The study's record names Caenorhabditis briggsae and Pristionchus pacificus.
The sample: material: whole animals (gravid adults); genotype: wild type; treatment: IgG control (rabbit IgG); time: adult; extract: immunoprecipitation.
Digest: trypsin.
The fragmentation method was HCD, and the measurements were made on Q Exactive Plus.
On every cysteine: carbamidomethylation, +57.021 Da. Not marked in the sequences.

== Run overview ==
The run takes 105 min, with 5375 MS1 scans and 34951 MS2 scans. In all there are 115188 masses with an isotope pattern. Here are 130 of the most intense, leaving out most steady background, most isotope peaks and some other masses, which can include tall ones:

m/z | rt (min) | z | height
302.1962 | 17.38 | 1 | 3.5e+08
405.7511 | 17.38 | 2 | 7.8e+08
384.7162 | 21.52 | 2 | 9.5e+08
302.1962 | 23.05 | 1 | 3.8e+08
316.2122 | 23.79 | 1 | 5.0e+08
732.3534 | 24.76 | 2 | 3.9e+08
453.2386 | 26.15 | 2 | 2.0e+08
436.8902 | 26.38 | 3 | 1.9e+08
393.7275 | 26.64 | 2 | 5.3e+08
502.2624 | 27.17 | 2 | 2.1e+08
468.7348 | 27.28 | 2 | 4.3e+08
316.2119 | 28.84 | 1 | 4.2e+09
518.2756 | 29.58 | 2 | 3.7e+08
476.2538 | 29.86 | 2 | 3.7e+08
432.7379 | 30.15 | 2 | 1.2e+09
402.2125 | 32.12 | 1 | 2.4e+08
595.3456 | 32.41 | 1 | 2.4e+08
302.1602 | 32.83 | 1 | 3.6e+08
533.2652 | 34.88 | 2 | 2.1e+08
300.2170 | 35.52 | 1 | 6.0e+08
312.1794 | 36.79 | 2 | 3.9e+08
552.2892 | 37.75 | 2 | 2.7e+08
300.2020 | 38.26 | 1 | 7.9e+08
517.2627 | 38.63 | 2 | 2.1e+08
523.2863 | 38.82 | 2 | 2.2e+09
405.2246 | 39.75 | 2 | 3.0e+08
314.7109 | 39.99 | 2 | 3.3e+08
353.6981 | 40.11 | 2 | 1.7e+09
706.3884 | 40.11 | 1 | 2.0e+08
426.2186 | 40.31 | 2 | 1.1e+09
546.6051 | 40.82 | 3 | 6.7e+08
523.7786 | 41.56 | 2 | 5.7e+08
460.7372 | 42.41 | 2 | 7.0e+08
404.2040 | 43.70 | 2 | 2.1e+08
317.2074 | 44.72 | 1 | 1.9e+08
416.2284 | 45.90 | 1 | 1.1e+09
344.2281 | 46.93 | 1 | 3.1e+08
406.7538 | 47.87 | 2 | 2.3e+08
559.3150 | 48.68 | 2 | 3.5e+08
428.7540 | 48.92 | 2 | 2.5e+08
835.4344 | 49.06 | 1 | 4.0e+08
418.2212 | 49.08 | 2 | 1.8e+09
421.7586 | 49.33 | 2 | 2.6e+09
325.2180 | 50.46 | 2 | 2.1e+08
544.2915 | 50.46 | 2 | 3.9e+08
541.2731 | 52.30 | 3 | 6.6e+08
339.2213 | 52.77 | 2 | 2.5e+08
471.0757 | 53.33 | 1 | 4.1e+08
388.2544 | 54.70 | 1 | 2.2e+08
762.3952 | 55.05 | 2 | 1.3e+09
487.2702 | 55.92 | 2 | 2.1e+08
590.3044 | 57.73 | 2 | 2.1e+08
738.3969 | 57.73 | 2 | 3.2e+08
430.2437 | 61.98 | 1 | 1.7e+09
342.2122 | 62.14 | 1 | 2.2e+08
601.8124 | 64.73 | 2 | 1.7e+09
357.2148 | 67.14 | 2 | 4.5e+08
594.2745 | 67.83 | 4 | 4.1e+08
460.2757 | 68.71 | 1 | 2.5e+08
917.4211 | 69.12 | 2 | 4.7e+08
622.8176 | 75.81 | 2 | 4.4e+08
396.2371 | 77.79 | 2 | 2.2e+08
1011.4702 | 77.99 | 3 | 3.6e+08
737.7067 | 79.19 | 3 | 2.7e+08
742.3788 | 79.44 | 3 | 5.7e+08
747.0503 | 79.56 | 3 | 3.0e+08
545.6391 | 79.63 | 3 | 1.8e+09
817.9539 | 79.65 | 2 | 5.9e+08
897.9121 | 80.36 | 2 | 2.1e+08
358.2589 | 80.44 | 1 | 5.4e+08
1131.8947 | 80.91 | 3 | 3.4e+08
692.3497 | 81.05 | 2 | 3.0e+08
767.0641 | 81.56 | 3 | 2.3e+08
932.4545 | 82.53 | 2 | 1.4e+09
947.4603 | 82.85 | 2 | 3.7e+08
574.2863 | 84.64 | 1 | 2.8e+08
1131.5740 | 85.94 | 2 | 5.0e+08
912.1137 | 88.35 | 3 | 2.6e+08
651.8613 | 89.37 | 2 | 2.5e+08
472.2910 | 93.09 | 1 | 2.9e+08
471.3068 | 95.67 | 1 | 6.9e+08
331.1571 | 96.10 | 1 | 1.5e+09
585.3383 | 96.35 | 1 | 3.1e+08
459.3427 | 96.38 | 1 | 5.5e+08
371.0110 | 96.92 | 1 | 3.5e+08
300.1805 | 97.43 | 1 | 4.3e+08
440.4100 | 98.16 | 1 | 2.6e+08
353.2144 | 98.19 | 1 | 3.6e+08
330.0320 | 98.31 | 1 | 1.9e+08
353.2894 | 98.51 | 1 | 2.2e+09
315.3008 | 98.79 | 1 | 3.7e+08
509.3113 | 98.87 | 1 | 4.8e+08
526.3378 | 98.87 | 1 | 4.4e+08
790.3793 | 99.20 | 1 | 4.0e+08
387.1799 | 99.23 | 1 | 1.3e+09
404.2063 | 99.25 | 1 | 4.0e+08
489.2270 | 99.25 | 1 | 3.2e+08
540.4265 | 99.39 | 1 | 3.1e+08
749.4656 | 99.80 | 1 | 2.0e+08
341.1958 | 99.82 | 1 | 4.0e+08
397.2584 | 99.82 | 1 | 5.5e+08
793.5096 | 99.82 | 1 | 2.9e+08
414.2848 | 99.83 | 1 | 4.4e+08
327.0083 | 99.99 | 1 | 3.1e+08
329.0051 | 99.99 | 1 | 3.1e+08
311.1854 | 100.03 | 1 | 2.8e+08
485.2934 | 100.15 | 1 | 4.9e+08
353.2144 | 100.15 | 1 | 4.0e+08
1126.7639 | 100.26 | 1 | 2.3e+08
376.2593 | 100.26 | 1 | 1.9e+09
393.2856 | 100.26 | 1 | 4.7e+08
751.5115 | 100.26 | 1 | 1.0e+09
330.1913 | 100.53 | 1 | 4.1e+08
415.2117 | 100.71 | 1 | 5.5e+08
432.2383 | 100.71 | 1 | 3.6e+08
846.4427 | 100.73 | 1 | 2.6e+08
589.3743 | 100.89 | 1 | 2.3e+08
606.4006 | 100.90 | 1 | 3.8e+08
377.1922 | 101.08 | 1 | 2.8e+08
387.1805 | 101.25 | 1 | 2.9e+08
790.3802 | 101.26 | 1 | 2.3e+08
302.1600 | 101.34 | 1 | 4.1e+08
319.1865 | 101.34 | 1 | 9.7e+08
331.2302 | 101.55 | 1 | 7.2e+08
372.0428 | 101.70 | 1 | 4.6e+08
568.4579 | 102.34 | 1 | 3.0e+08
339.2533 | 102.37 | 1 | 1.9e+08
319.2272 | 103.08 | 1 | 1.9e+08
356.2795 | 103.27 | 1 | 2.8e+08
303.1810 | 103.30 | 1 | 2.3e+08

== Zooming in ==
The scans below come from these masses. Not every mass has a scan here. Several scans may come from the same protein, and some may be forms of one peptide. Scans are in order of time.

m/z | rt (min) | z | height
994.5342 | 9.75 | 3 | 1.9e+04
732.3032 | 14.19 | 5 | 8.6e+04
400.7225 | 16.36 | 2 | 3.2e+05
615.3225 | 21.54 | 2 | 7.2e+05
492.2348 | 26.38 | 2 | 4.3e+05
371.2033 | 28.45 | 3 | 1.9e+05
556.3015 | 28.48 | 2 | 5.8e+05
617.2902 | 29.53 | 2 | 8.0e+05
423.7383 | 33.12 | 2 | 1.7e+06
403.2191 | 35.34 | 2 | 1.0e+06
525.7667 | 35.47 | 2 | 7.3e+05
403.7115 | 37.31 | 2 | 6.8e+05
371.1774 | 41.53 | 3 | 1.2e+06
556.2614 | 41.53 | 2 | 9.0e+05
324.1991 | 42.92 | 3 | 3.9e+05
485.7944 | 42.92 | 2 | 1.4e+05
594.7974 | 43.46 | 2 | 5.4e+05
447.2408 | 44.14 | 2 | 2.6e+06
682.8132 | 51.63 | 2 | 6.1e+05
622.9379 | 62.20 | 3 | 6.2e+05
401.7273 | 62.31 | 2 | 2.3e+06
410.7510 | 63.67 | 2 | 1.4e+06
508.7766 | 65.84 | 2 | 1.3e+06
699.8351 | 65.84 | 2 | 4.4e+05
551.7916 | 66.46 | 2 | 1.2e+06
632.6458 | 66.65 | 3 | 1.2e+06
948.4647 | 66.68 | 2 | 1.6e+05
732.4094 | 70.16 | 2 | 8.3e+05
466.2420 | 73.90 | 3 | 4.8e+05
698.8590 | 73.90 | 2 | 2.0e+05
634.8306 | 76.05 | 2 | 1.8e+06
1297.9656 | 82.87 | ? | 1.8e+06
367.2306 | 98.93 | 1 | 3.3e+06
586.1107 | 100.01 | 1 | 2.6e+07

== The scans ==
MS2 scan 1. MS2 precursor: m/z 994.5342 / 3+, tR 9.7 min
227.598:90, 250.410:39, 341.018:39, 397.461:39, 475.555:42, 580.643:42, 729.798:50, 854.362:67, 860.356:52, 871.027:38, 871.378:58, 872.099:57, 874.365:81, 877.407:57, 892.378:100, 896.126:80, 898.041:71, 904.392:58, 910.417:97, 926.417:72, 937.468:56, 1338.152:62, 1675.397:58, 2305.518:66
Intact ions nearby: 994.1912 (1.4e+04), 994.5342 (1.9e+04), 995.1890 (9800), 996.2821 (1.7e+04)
What it could be: not identified

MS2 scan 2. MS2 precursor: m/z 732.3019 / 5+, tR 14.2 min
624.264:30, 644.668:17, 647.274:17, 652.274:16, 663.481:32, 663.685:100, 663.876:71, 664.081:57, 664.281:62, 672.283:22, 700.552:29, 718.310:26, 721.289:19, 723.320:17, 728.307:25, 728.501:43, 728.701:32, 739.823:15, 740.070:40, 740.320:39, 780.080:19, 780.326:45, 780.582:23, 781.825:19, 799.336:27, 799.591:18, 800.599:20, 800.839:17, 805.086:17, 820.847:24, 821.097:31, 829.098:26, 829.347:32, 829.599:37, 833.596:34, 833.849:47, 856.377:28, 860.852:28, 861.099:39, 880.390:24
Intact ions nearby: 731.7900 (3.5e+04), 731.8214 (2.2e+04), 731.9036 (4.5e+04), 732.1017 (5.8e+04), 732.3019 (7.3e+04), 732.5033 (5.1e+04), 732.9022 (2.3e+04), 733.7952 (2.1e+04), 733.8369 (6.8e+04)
What it could be: no confident match

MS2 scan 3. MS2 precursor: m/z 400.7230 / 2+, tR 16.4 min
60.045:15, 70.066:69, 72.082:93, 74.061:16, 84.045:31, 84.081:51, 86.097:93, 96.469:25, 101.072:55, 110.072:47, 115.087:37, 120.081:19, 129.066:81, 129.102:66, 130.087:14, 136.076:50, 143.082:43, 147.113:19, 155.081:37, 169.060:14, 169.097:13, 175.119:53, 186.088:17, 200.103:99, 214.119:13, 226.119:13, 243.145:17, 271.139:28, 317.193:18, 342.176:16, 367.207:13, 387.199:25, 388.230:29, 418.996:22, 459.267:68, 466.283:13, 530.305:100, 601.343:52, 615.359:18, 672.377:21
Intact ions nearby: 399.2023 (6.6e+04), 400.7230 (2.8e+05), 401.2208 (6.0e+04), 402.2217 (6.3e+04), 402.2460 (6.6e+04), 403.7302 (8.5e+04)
What it could be:
1. GAAAAAAAAR (confident)
Protein: Emr-1 (WBGene00203360, A0A2A6CYN6, Pristionchus pacificus)
Marked peaks:
- y6, 530.305
- b3, 200.103
- b2, 129.066
- y5, 459.267
- a2, 101.072
- y1, 175.119
- y7, 601.343
- internal AA, 143.082
- internal AA-28, 115.087
- y4, 388.230
- b4, 271.139
- y8, 672.377
- y3, 317.193
- a4, 243.145
- b5, 342.176
- internal AAA, 214.119

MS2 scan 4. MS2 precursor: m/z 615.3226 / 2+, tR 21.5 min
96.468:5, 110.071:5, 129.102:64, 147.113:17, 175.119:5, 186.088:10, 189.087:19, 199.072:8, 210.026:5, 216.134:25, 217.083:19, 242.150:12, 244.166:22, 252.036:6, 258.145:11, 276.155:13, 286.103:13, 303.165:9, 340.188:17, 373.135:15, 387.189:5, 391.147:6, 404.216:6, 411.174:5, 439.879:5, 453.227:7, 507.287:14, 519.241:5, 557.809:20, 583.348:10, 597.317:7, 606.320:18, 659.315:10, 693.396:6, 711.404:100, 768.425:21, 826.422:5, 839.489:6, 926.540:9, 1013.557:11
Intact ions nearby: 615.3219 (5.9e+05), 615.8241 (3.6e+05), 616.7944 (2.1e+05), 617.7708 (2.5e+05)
What it could be:
1. DTSSKPPIQEK (confident)
Protein: Vha-20 (WBGene00111223, A0A2A6D091, Pristionchus pacificus)
Marked peaks:
- y6, 711.404
- y1-18, 129.102
- internal SK, 216.134
- y10^2+, 557.809
- b2, 217.083
- a2, 189.087
- precursor-18^2+, 606.320
- y1, 147.113
- b4-18, 373.135
- y9^2+, 507.287
- y2, 276.155
- b3-18, 286.103
- internal IQ, 242.150
- y2-18, 258.145
- y9, 1013.557
- internal SSK, 303.165
- y8, 926.540
- b2-18, 199.072
- y5-17, 597.317
- y3, 404.216
- b4, 391.147
- y6-18, 693.396
- y7, 839.489
- y3-17, 387.189
- b8, 826.422
- b5, 519.241

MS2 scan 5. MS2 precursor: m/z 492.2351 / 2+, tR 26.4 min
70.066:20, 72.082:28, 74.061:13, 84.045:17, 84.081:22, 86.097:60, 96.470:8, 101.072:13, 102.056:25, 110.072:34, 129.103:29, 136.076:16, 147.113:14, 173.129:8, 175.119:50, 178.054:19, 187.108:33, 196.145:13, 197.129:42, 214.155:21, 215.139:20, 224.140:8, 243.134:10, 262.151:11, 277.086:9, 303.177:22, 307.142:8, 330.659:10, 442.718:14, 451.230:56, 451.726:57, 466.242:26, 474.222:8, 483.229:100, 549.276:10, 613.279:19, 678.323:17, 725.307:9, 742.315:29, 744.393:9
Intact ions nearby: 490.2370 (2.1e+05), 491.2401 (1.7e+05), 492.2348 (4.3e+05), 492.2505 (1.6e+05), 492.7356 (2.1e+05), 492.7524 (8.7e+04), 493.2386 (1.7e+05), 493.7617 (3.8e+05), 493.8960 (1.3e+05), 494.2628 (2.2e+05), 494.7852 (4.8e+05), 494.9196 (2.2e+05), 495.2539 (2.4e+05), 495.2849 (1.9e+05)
What it could be:
1. QLEM[Oxidation]YQR (confident)
Protein: Lmn-1 (WBGene00204950, A0A2A6BL76, Pristionchus pacificus)
Marked peaks:
- precursor-18^2+, 483.229
- Imm-L/I, 86.097
- y1, 175.119
- y5, 742.315
- y3, 466.242
- Imm-E, 102.056
- y2, 303.177
- a2, 214.155
- y4, 613.279
- Imm-E-18, 84.045
- y5-64, 678.323
- Imm-Y, 136.076
- a1, 101.072
- y4-64, 549.276
- b2-18, 224.140
- y4^2+, 307.142

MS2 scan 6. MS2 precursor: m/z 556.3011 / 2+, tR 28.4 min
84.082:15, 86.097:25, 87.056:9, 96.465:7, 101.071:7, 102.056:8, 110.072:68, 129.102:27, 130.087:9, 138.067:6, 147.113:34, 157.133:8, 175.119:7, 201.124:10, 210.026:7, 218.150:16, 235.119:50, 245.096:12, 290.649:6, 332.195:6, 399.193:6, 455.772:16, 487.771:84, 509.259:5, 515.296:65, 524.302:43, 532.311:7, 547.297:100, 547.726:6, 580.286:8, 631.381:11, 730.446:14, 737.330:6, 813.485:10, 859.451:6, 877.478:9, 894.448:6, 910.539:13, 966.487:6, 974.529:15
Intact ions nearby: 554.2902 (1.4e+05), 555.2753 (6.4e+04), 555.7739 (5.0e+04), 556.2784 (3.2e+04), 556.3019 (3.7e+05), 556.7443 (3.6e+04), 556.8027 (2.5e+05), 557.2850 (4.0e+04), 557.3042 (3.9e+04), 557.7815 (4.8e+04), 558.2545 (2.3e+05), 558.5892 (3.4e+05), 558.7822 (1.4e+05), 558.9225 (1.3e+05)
What it could be:
1. HPM[Oxidation]VVLSNAK (confident)
Protein: Lmn-1 (WBGene00204950, A0A2A6BL76, Pristionchus pacificus)
Marked peaks:
- precursor-18^2+, 547.297
- y9^2+, 487.771
- Imm-H, 110.072
- b2, 235.119
- precursor-64^2+, 524.302
- y1, 147.113
- y1-18, 129.102
- Imm-L/I, 86.097
- y9-64^2+, 455.772
- y2, 218.150
- y9, 974.529
- Imm-K-17, 84.082
- y7, 730.446
- y9-64, 910.539
- internal PM[Oxidation], 245.096
- y6, 631.381
- y2-17, 201.124
- y8-64, 813.485
- y1-17, 130.087
- y8, 877.478
- Imm-N, 87.056
- b5, 580.286
- y5, 532.311
- b8, 894.448
- b5^2+, 290.649
- y3, 332.195

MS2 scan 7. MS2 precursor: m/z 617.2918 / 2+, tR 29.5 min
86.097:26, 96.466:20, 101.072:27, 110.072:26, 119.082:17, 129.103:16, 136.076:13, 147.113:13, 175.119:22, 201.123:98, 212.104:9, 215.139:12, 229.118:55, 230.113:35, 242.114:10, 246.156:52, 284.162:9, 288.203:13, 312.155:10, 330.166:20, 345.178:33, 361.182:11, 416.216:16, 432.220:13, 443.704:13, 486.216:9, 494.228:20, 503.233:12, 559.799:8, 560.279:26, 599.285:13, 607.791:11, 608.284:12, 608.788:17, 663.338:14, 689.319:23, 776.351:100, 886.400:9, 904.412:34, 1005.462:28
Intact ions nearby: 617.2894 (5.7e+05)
What it could be:
1. DLTQSEQADAR (confident)
Protein: Hipr-1 (WBGene00283695, A0A8R1V0H5, Pristionchus pacificus)
Marked peaks:
- y7, 776.351
- a2, 201.123
- b2, 229.118
- y2, 246.156
- internal TQ, 230.113
- y8, 904.412
- y9, 1005.462
- Imm-Q, 101.072
- Imm-L/I, 86.097
- y5, 560.279
- y6, 689.319
- y1, 175.119
- b3, 330.166
- y9-18^2+, 494.228
- precursor-18^2+ 13C, 608.788
- y8-18^2+, 443.704
- y4, 432.220
- y9^2+, 503.233
- internal LT, 215.139
- precursor-18^2+, 608.284
- y3, 361.182
- b3-18, 312.155
- y8-18, 886.400
- internal TQ-18, 212.104

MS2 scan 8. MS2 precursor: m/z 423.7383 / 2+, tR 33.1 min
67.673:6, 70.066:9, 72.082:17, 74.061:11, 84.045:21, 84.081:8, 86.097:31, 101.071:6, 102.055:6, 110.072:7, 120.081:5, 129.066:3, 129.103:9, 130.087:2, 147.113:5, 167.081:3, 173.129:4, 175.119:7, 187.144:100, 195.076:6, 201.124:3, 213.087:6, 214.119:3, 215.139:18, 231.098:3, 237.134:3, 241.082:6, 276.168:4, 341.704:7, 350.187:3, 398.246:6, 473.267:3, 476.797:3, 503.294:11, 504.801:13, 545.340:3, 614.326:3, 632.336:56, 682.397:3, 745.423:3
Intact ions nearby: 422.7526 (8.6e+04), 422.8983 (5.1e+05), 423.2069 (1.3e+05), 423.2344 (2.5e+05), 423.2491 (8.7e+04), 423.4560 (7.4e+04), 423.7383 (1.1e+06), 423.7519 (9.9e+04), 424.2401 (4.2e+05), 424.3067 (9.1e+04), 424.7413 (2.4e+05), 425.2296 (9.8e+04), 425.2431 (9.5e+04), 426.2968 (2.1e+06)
What it could be:
1. TIENITR (confident)
Protein: Lmn-1 (WBGene00204950, A0A2A6BL76, Pristionchus pacificus)
Marked peaks:
- a2, 187.144
- y5, 632.336
- Imm-L/I, 86.097
- Imm-E-18, 84.045
- b2, 215.139
- a1, 74.061
- y4, 503.294
- y1, 175.119
- Imm-E, 102.055
- y2, 276.168
- y5-18, 614.326
- y6, 745.423

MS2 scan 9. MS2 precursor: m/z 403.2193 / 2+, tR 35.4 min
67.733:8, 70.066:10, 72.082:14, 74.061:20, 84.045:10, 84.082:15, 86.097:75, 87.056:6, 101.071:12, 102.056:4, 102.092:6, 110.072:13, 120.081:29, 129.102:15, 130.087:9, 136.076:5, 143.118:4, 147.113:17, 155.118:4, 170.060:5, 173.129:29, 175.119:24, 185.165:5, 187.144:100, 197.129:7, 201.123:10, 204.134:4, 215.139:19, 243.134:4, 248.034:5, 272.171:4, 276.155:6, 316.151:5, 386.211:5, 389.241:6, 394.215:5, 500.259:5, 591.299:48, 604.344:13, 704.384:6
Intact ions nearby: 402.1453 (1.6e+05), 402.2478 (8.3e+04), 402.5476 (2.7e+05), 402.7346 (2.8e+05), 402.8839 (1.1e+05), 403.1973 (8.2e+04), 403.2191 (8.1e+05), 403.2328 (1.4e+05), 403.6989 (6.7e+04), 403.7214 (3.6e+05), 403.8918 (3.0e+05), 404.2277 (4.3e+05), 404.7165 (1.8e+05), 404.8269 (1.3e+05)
What it could be:
1. TLSDLEK (confident)
Protein: Lmn-1 (WBGene00204950, A0A2A6BL76, Pristionchus pacificus)
Marked peaks:
- a2, 187.144
- Imm-L/I, 86.097
- y5, 591.299
- internal LS-28, 173.129
- a1, 74.061
- b2, 215.139
- y1, 147.113
- Imm-K-17, 84.082
- y1-18, 129.102
- internal LS, 201.123
- Imm-E-18, 84.045
- y1-17, 130.087
- b2-18, 197.129
- y3, 389.241
- y6, 704.384
- y2, 276.155
- precursor-18^2+, 394.215
- internal LSD, 316.151
- internal LE, 243.134
- Imm-E, 102.056

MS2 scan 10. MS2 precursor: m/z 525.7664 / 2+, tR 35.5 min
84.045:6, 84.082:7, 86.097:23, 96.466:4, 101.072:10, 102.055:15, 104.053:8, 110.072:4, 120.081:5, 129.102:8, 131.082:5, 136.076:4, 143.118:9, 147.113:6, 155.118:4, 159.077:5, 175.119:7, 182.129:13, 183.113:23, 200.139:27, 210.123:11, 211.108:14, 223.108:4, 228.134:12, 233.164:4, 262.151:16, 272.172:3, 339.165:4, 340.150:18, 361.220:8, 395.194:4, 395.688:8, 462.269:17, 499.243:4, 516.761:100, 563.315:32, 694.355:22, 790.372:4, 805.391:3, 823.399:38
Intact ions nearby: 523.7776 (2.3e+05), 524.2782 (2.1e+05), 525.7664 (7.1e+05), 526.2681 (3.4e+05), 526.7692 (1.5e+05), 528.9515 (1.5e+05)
What it could be:
1. QVEMTTVSR (confident)
Protein: Lmn-1 (WBGene00204950, A0A2A6BL76, Pristionchus pacificus)
Marked peaks:
- precursor-18^2+, 516.761
- y7, 823.399
- y5, 563.315
- a2, 200.139
- y6, 694.355
- b3-17, 340.150
- y4, 462.269
- y2, 262.151
- Imm-E, 102.055
- b2-17, 211.108
- b2, 228.134
- b2-18, 210.123
- a1, 101.072
- Imm-M, 104.053
- y3, 361.220
- y1, 175.119
- Imm-E-18, 84.045
- b3-18, 339.165
- y7-18, 805.391

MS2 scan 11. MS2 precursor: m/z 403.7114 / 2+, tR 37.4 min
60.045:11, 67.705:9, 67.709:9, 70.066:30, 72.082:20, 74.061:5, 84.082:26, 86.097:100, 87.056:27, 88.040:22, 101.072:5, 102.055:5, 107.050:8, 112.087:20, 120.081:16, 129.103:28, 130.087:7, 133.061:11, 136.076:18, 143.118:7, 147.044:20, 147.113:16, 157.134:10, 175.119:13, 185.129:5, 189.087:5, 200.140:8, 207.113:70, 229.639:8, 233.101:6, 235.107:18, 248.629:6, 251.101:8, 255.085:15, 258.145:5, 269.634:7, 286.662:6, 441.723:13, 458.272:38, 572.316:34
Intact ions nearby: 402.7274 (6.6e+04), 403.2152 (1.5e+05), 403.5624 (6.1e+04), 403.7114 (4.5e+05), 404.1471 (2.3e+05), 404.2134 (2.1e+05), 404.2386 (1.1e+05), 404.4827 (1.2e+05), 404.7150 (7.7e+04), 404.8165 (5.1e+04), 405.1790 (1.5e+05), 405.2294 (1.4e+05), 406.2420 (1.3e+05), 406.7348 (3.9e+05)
What it could be:
1. SFNPVSR (fairly confident)
Protein: PKS_ER domain-containing protein (WBGene00112604, A0A8R1YH09, Pristionchus pacificus)
Marked peaks:
- a2, 207.113
- y4, 458.272
- y5, 572.316
- Imm-P, 70.066
- Imm-N, 87.056
- Imm-V, 72.082
- Imm-R-17, 112.087
- b2, 235.107
- Imm-F, 120.081
- y1, 175.119
- a1, 60.045
- y4^2+, 229.639
- y5^2+, 286.662

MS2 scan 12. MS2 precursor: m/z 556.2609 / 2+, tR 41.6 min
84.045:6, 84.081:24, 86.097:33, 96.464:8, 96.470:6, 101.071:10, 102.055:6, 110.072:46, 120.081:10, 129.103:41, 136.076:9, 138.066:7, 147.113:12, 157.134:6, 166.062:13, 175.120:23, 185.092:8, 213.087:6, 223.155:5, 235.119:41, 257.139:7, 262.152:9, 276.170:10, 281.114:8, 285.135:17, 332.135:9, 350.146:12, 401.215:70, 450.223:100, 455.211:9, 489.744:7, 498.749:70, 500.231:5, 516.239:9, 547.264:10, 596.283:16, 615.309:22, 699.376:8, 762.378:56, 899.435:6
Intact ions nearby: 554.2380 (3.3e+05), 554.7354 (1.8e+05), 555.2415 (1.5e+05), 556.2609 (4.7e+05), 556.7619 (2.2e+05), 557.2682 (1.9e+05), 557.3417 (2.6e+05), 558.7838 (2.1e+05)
What it could be:
1. DPHFVDPER (confident)
Protein: Cytochrome P450 (WBGene00100943, A0A2A6BVR7, Pristionchus pacificus)
Marked peaks:
- y7^2+, 450.223
- y3, 401.215
- y8^2+, 498.749
- y6, 762.378
- Imm-H, 110.072
- internal PH, 235.119
- y1, 175.120
- y5, 615.309
- internal HF, 285.135
- b5, 596.283
- b3, 350.146
- Imm-F, 120.081
- b3-18, 332.135
- y4, 516.239
- a2, 185.092
- y8-18^2+, 489.744
- internal HF-28, 257.139
- Imm-E, 102.055
- Imm-E-18, 84.045
- y7, 899.435
- b2, 213.087

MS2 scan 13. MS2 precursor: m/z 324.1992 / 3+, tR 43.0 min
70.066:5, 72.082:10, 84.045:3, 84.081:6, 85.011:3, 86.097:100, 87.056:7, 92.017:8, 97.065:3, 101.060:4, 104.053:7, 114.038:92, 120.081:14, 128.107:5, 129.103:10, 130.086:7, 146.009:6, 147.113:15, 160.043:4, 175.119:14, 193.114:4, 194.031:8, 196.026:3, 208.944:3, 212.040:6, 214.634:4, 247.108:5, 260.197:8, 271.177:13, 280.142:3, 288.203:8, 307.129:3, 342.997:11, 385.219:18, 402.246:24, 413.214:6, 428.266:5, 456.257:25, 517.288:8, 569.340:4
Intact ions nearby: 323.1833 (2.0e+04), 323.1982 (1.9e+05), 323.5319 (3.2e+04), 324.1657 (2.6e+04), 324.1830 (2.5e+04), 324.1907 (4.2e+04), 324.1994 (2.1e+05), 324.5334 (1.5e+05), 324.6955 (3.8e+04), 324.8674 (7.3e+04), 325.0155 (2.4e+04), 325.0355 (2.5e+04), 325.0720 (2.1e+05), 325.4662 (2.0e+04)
What it could be:
1. LRDALNLR (confident)
Protein: Lmn-1 (WBGene00204950, A0A2A6BL76, Pristionchus pacificus)
Marked peaks:
- Imm-L/I, 86.097
- b4, 456.257
- y3, 402.246
- b3, 385.219
- y1, 175.119
- y2-17, 271.177
- y2, 288.203
- Imm-N, 87.056
- b5, 569.340
- b3^2+, 193.114

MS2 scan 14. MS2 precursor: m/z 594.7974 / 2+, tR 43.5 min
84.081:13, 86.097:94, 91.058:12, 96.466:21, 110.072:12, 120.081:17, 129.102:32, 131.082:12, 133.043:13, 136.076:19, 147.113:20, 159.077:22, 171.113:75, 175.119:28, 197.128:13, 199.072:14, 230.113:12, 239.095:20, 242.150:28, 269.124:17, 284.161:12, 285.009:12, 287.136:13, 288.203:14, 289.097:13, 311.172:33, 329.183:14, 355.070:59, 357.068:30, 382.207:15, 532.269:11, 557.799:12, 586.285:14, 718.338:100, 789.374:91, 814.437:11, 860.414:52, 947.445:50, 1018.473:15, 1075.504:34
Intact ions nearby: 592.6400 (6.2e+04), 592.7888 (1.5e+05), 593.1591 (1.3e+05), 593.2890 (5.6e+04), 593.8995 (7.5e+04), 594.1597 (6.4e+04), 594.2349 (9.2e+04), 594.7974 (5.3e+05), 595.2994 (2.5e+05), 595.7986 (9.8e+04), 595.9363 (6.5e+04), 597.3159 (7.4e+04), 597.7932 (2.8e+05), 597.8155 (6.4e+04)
What it could be:
1. LGASAAGEDELR (confident)
Protein: Hipr-1 (WBGene00283695, A0A8R1V0H5, Pristionchus pacificus)
Marked peaks:
- y6, 718.338
- Imm-L/I, 86.097
- y7, 789.374
- b2, 171.113
- y8, 860.414
- y9, 947.445
- y11, 1075.504
- b4-18, 311.172
- y1, 175.119
- b3, 242.150
- internal AS, 159.077
- y10, 1018.473
- b5-18, 382.207
- precursor-17^2+, 586.285
- y2, 288.203
- b4, 329.183
- internal GASA, 287.136
- internal ASA, 230.113
- internal AS-28, 131.082
- y4, 532.269

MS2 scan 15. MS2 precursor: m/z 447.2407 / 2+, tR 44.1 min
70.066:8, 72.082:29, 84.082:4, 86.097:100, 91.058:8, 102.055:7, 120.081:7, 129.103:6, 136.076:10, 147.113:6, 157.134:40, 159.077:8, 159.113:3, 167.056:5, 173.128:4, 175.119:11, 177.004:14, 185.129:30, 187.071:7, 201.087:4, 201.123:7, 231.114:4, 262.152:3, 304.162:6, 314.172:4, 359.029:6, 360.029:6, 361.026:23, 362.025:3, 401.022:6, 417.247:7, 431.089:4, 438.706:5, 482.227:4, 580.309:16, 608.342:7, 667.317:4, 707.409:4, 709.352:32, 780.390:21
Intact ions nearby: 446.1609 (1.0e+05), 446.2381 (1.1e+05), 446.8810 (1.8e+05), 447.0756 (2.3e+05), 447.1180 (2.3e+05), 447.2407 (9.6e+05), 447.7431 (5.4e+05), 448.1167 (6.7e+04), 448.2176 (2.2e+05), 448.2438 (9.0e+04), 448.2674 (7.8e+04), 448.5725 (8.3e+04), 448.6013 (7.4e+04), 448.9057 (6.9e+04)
What it could be:
1. LAEYIER (fairly confident)
Protein: Lmn-1 (WBGene00204950, A0A2A6BL76, Pristionchus pacificus)
Marked peaks:
- Imm-L/I, 86.097
- a2, 157.134
- y5, 709.352
- b2, 185.129
- y6, 780.390
- y4, 580.309
- y1, 175.119
- Imm-Y, 136.076
- y3, 417.247
- Imm-E, 102.055
- y2, 304.162
- b3, 314.172
- internal AE, 201.087

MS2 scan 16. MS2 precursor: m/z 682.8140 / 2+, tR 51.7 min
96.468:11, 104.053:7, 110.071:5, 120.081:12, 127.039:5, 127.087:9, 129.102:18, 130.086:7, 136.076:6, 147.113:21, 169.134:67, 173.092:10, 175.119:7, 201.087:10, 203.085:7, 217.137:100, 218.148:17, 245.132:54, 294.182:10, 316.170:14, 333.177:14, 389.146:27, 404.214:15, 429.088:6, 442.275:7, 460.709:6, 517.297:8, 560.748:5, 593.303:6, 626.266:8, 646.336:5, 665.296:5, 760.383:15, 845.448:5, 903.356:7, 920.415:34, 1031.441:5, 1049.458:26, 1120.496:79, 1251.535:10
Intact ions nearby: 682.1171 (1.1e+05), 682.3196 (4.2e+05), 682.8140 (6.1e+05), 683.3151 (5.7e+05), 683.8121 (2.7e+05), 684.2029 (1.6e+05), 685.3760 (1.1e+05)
What it could be:
1. LMAECNELADAK (confident)
Protein: Lmn-1 (WBGene00204950, A0A2A6BL76, Pristionchus pacificus)
Marked peaks:
- a2, 217.137
- y10, 1120.496
- b2, 245.132
- y8, 920.415
- y9, 1049.458
- y1, 147.113
- y1-18, 129.102
- y2, 218.148
- y7, 760.383
- y4, 404.214
- b3, 316.170
- y3, 333.177
- y11, 1251.535
- internal AE, 201.087
- internal AE-28, 173.092
- y5, 517.297
- y11^2+, 626.266
- y1-17, 130.086
- internal MA, 203.085
- Imm-M, 104.053
- y8^2+, 460.709
- y6, 646.336
- y10^2+, 560.748
- y9-18, 1031.441

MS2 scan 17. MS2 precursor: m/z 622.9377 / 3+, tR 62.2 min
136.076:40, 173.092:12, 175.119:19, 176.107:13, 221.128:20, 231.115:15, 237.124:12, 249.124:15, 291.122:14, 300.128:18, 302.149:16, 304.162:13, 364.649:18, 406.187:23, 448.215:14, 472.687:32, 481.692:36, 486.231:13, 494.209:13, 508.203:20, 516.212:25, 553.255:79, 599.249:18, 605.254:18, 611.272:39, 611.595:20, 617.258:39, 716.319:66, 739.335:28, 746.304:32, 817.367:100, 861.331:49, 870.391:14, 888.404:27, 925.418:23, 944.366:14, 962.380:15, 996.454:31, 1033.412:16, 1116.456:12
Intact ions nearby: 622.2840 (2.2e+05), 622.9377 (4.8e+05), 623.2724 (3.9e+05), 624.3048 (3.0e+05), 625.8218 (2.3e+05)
What it could be: no peptide assigned

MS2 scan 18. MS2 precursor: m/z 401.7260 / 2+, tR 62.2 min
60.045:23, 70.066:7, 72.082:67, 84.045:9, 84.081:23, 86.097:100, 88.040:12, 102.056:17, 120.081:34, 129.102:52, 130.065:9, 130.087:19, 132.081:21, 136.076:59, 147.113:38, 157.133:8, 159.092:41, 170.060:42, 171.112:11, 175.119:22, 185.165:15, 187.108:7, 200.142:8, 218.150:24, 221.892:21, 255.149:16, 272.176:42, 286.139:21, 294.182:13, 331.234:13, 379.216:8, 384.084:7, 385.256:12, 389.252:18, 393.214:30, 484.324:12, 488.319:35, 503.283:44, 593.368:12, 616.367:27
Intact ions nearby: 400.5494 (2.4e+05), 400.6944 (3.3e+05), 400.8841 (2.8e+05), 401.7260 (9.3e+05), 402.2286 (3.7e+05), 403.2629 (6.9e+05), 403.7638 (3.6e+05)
What it could be:
1. WIGDLAK (fairly confident)
Protein: Cytochrome P450 (WBGene00100943, A0A2A6BVR7, Pristionchus pacificus)
Marked peaks:
- Imm-L/I, 86.097
- y1-18, 129.102
- y5, 503.283
- a2, 272.176
- Imm-W, 159.092
- y1, 147.113
- precursor-17^2+, 393.214
- y6, 616.367
- y2, 218.150
- Imm-K-17, 84.081
- internal IGD, 286.139
- y1-17, 130.087
- y3, 331.234
- Imm-D, 88.040

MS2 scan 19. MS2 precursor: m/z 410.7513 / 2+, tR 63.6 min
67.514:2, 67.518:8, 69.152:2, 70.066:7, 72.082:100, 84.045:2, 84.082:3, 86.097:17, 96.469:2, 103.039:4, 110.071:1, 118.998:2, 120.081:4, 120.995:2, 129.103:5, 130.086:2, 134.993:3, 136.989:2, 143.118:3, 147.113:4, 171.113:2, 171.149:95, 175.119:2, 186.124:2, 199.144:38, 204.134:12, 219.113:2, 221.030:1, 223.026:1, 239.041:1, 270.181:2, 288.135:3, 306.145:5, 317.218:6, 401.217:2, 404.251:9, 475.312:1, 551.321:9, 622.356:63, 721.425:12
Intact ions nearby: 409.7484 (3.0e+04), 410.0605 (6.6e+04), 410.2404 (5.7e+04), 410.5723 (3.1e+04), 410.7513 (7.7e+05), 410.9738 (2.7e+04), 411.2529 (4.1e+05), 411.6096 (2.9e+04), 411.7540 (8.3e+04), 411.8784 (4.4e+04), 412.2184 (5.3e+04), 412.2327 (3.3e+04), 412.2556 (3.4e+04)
What it could be:
1. VVAFSLGK (confident)
Protein: Cytochrome P450 (WBGene00100943, A0A2A6BVR7, Pristionchus pacificus)
Marked peaks:
- Imm-V, 72.082
- a2, 171.149
- y6, 622.356
- b2, 199.144
- Imm-L/I, 86.097
- y2, 204.134
- y7, 721.425
- y4, 404.251
- y5, 551.321
- y3, 317.218
- internal AFS, 306.145
- y1-18, 129.103
- Imm-F, 120.081
- y1, 147.113
- Imm-K-17, 84.082
- internal AFS-18, 288.135
- internal VA-28, 143.118
- internal VA, 171.113
- b3, 270.181
- internal AF, 219.113
- y2-18, 186.124
- y1-17, 130.086

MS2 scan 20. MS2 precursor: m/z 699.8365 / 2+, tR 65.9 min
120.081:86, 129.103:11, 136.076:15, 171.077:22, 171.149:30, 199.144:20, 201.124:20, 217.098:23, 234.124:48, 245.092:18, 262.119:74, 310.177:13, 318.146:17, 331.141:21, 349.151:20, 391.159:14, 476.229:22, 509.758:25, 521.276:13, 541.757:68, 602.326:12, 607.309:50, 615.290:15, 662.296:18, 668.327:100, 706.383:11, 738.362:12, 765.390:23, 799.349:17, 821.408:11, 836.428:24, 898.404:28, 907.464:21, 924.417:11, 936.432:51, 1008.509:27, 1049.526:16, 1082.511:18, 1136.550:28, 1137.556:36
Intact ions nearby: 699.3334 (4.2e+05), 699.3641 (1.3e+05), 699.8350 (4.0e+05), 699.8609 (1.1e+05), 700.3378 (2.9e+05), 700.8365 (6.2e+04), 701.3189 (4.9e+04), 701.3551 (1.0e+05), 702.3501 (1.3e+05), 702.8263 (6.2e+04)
What it could be:
1. NFETAAYIEANR (confident)
Protein: SSD domain-containing protein (WBGene00202858, A0A8R1UK86, Pristionchus pacificus)
Marked peaks:
- Imm-F, 120.081
- b2, 262.119
- a2, 234.124
- y10, 1137.556
- y9, 1008.509
- y7, 836.428
- y6, 765.390
- y8, 907.464
- b2-17, 245.092
- Imm-Y, 136.076
- b3, 391.159
- y5, 602.326

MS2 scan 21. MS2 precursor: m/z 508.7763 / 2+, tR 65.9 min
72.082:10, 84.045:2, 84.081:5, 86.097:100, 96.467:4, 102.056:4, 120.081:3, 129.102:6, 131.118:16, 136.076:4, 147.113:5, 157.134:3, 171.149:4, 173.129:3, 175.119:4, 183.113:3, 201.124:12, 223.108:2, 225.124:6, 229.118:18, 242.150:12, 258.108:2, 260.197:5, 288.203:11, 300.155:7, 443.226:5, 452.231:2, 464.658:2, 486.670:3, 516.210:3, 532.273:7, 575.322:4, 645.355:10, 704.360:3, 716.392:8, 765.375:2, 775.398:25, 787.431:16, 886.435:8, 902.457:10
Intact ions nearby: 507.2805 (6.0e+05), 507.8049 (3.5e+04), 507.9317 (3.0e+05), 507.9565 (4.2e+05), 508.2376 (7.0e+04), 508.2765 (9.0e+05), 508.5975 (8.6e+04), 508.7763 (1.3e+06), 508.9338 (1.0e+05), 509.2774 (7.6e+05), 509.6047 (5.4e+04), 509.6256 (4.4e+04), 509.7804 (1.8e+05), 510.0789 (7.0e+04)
What it could be:
1. LDAALEDLR at M+1 (confident)
Protein: Lmn-1 (WBGene00204950, A0A2A6BL76, Pristionchus pacificus)
Marked peaks:
- Imm-L/I, 86.097
- b2, 229.118
- y7, 787.431
- a2, 201.124
- y2, 288.203
- y8, 902.457
- y5, 645.355
- y6, 716.392
- b3, 300.155
- y4, 532.273
- y1, 175.119
- Imm-E, 102.056
- internal DAA, 258.108
- Imm-E-18, 84.045

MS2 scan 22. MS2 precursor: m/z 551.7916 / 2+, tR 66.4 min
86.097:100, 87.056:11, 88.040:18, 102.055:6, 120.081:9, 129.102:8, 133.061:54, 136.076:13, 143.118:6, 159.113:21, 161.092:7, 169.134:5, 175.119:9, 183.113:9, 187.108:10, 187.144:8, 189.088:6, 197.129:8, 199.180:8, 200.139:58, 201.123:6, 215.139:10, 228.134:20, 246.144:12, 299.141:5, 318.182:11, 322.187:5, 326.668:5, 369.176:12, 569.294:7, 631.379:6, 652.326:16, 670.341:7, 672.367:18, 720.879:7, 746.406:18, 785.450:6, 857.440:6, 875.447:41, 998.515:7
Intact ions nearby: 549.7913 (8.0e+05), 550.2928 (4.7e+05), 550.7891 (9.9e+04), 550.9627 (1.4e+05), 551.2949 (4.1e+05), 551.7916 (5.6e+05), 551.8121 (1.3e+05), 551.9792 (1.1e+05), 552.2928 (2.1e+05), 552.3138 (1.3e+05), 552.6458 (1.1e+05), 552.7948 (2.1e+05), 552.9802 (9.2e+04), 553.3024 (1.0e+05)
What it could be:
1. NLEDETLLR (confident)
Protein: Lmn-1 (WBGene00204950, A0A2A6BL76, Pristionchus pacificus)
Marked peaks:
- Imm-L/I, 86.097
- a2, 200.139
- y7, 875.447
- b2, 228.134
- y6, 746.406
- Imm-D, 88.040
- a1, 87.056
- internal TL, 215.139
- y1, 175.119
- internal TL-18, 197.129
- internal TL-28, 187.144
- Imm-E, 102.055
- y5, 631.379
- y7-18, 857.440

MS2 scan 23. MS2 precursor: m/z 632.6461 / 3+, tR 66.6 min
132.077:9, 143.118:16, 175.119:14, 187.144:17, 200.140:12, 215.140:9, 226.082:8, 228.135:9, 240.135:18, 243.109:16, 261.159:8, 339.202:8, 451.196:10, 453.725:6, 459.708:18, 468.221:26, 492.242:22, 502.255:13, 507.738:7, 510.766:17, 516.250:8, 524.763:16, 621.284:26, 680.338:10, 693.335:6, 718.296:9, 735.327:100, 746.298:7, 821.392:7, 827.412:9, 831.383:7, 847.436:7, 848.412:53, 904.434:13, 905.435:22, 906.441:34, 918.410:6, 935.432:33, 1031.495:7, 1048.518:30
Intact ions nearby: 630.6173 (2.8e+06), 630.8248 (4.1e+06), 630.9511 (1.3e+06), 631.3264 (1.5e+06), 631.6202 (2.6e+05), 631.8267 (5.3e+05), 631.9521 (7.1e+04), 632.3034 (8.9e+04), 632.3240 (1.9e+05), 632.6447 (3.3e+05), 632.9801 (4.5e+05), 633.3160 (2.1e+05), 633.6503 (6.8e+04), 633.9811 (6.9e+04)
What it could be:
1. NQLDHVNNLLNESTER (confident)
Protein: Lmn-1 (WBGene00204950, A0A2A6BL76, Pristionchus pacificus)
Marked peaks:
- y6, 735.327
- y7, 848.412
- b8, 935.432
- b9, 1048.518
- b8^2+, 468.221
- y5, 621.284
- y4, 492.242
- b8-17^2+, 459.708
- b9^2+, 524.763
- b2, 243.109
- y1, 175.119
- internal NL-28, 200.140
- y14^2+, 827.412
- internal NL, 228.135
- y6-17, 718.296
- b9-17^2+, 516.250
- b2-17, 226.082
- y7-17, 831.383
- b9-17, 1031.495
- b7, 821.392
- b8-17, 918.410

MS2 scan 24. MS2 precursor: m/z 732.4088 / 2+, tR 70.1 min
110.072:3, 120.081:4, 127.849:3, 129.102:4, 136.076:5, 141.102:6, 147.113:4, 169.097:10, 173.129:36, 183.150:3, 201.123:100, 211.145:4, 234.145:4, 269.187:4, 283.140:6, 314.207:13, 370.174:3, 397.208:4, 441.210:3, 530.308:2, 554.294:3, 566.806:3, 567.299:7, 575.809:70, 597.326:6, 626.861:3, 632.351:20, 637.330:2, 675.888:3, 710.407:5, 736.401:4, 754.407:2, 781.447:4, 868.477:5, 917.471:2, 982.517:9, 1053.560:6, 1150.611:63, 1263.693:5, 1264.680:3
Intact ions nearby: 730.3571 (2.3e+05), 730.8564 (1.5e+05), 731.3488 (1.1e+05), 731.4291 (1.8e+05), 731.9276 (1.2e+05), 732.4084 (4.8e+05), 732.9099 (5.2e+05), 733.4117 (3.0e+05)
What it could be:
1. TVIPANSAITVYSK (confident)
Protein: Lmn-1 (WBGene00204950, A0A2A6BL76, Pristionchus pacificus)
Marked peaks:
- b2, 201.123
- y11^2+, 575.809
- y11, 1150.611
- a2, 173.129
- y12^2+, 632.351
- b3, 314.207
- internal PA, 169.097
- y9, 982.517
- y11-17^2+, 567.299
- y10, 1053.560
- y5, 597.326
- internal PAN, 283.140
- internal PA-28, 141.102
- y6, 710.407
- y8, 868.477
- y12, 1263.693
- Imm-Y, 136.076
- y1-18, 129.102
- b8-18, 736.401
- y3, 397.208
- y2, 234.145
- y7, 781.447
- internal IP, 211.145
- y1, 147.113
- y11-18^2+, 566.806
- internal PANSAI, 554.294
- internal PANSA, 441.210
- internal PANS, 370.174
- internal IP-28, 183.150
- b8, 754.407

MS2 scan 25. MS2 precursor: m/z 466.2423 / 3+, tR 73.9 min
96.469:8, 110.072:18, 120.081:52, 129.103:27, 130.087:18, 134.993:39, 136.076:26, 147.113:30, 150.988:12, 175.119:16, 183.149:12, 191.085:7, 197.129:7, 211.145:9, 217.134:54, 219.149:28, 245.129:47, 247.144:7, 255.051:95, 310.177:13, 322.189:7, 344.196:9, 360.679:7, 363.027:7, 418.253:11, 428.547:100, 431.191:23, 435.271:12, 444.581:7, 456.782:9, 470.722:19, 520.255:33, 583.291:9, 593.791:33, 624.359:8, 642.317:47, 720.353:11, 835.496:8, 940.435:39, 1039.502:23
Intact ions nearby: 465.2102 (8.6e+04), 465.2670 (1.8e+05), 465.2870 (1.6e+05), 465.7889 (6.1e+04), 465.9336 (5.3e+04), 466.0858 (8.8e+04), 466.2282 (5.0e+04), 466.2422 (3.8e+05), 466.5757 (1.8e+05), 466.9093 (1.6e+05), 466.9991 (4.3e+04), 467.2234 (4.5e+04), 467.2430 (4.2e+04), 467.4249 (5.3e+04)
What it could be:
1. IPFVGYHCLYK (confident)
Protein: Cytochrome P450 (WBGene00100943, A0A2A6BVR7, Pristionchus pacificus)
Marked peaks:
- y10^3+, 428.547
- internal PF-28, 217.134
- Imm-F, 120.081
- internal PF, 245.129
- y10^2+, 642.317
- y7, 940.435
- y9^2+, 593.791
- y8^2+, 520.255
- y1, 147.113
- internal FV-28, 219.149
- y1-18, 129.103
- Imm-Y, 136.076
- y8, 1039.502
- y7^2+, 470.722
- Imm-H, 110.072
- y1-17, 130.087
- y2, 310.177
- a2, 183.149
- y5, 720.353
- internal PFV, 344.196
- b2, 211.145
- y4, 583.291
- y5^2+, 360.679
- internal FV, 247.144

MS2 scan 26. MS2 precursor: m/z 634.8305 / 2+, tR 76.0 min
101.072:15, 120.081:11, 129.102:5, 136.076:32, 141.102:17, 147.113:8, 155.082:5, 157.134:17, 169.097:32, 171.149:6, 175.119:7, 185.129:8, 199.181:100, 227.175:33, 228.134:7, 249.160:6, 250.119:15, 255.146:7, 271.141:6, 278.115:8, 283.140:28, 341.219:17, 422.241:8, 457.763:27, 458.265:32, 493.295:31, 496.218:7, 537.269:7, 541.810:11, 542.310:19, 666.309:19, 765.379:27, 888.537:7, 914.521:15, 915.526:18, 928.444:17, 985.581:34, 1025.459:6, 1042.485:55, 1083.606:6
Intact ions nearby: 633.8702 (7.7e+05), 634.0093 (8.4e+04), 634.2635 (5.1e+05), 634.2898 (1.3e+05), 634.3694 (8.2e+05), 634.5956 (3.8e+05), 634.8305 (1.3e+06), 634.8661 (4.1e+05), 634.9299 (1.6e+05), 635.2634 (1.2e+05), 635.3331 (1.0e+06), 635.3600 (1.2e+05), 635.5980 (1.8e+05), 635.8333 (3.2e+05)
What it could be:
1. LINYVEDFQK (confident)
Protein: Cytochrome P450 (WBGene00100943, A0A2A6BVR7, Pristionchus pacificus)
Marked peaks:
- a2, 199.181
- y8, 1042.485
- b2, 227.175
- Imm-Y, 136.076
- y6, 765.379
- y5, 666.309
- b3, 341.219
- y7, 928.444
- Imm-Q, 101.072
- internal NY-28, 250.119
- Imm-F, 120.081
- y1, 147.113
- y3, 422.241
- internal NY, 278.115
- y4, 537.269
- internal IN, 228.134
- y8-17, 1025.459
- y1-18, 129.102

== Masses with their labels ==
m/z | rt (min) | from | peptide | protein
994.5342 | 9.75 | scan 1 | no label | -
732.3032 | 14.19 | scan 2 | no label | -
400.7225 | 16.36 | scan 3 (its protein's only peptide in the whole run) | GAAAAAAAAR | Emr-1 (A0A2A6CYN6) (rests on one peptide)
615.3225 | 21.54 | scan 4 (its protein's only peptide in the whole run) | DTSSKPPIQEK | Vha-20 (A0A2A6D091) (rests on one peptide)
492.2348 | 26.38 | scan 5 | QLEM[Oxidation]YQR | Lmn-1 (A0A2A6BL76)
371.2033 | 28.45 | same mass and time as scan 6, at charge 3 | HPM[Oxidation]VVLSNAK | Lmn-1 (A0A2A6BL76)
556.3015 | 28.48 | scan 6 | HPM[Oxidation]VVLSNAK | Lmn-1 (A0A2A6BL76)
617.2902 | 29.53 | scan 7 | DLTQSEQADAR | Hipr-1 (A0A8R1V0H5)
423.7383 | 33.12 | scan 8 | TIENITR | Lmn-1 (A0A2A6BL76)
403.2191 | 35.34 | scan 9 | TLSDLEK | Lmn-1 (A0A2A6BL76)
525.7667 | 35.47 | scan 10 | QVEMTTVSR | Lmn-1 (A0A2A6BL76)
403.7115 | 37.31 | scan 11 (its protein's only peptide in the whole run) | SFNPVSR | PKS_ER domain-containing protein (A0A8R1YH09) (rests on one peptide)
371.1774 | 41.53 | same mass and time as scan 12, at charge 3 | DPHFVDPER | Cytochrome P450 (A0A2A6BVR7)
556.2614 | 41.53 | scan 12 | DPHFVDPER | Cytochrome P450 (A0A2A6BVR7)
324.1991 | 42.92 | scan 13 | LRDALNLR | Lmn-1 (A0A2A6BL76)
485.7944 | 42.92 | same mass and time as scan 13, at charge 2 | LRDALNLR | Lmn-1 (A0A2A6BL76)
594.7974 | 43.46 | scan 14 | LGASAAGEDELR | Hipr-1 (A0A8R1V0H5)
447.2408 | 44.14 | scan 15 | LAEYIER | Lmn-1 (A0A2A6BL76)
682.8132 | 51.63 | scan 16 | LMAECNELADAK | Lmn-1 (A0A2A6BL76)
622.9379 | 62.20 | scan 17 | no label | -
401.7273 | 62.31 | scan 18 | WIGDLAK | Cytochrome P450 (A0A2A6BVR7)
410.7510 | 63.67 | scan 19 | VVAFSLGK | Cytochrome P450 (A0A2A6BVR7)
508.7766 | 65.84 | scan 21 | LDAALEDLR at M+1 | Lmn-1 (A0A2A6BL76)
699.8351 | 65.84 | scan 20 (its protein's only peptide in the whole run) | NFETAAYIEANR | SSD domain-containing protein (A0A8R1UK86) (rests on one peptide)
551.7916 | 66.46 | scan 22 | NLEDETLLR | Lmn-1 (A0A2A6BL76)
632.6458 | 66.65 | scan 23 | NQLDHVNNLLNESTER | Lmn-1 (A0A2A6BL76)
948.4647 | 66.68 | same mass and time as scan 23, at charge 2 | NQLDHVNNLLNESTER | Lmn-1 (A0A2A6BL76)
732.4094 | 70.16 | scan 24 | TVIPANSAITVYSK | Lmn-1 (A0A2A6BL76)
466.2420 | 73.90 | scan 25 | IPFVGYHCLYK | Cytochrome P450 (A0A2A6BVR7)
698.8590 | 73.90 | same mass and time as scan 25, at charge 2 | IPFVGYHCLYK | Cytochrome P450 (A0A2A6BVR7)
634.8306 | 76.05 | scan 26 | LINYVEDFQK | Cytochrome P450 (A0A2A6BVR7)
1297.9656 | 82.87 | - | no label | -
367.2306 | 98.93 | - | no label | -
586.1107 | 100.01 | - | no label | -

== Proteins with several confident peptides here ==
- Scans 5, 6, 8, 9, 10, 13, 15, 16, 21, 22, 23 and 24: 12 peptides of Lmn-1 (WBGene00204950, A0A2A6BL76, Pristionchus pacificus). These scans cover residues 49-55, 95-102, 189-197, 204-212, 230-238, 259-265, 276-291, 312-318, 344-350, 362-373, 504-517 and 540-549 of its 577 residues.
- Scans 7 and 14: 2 peptides of Hipr-1 (WBGene00283695, A0A8R1V0H5, Pristionchus pacificus). These scans cover residues 396-406 and 484-495 of its 914 residues.
- Scans 12, 18, 19, 25 and 26: 5 peptides of Cytochrome P450 (WBGene00100943, A0A2A6BVR7, Pristionchus pacificus). These scans cover residues 244-260, 276-286, 448-456 and 478-485 of its 541 residues.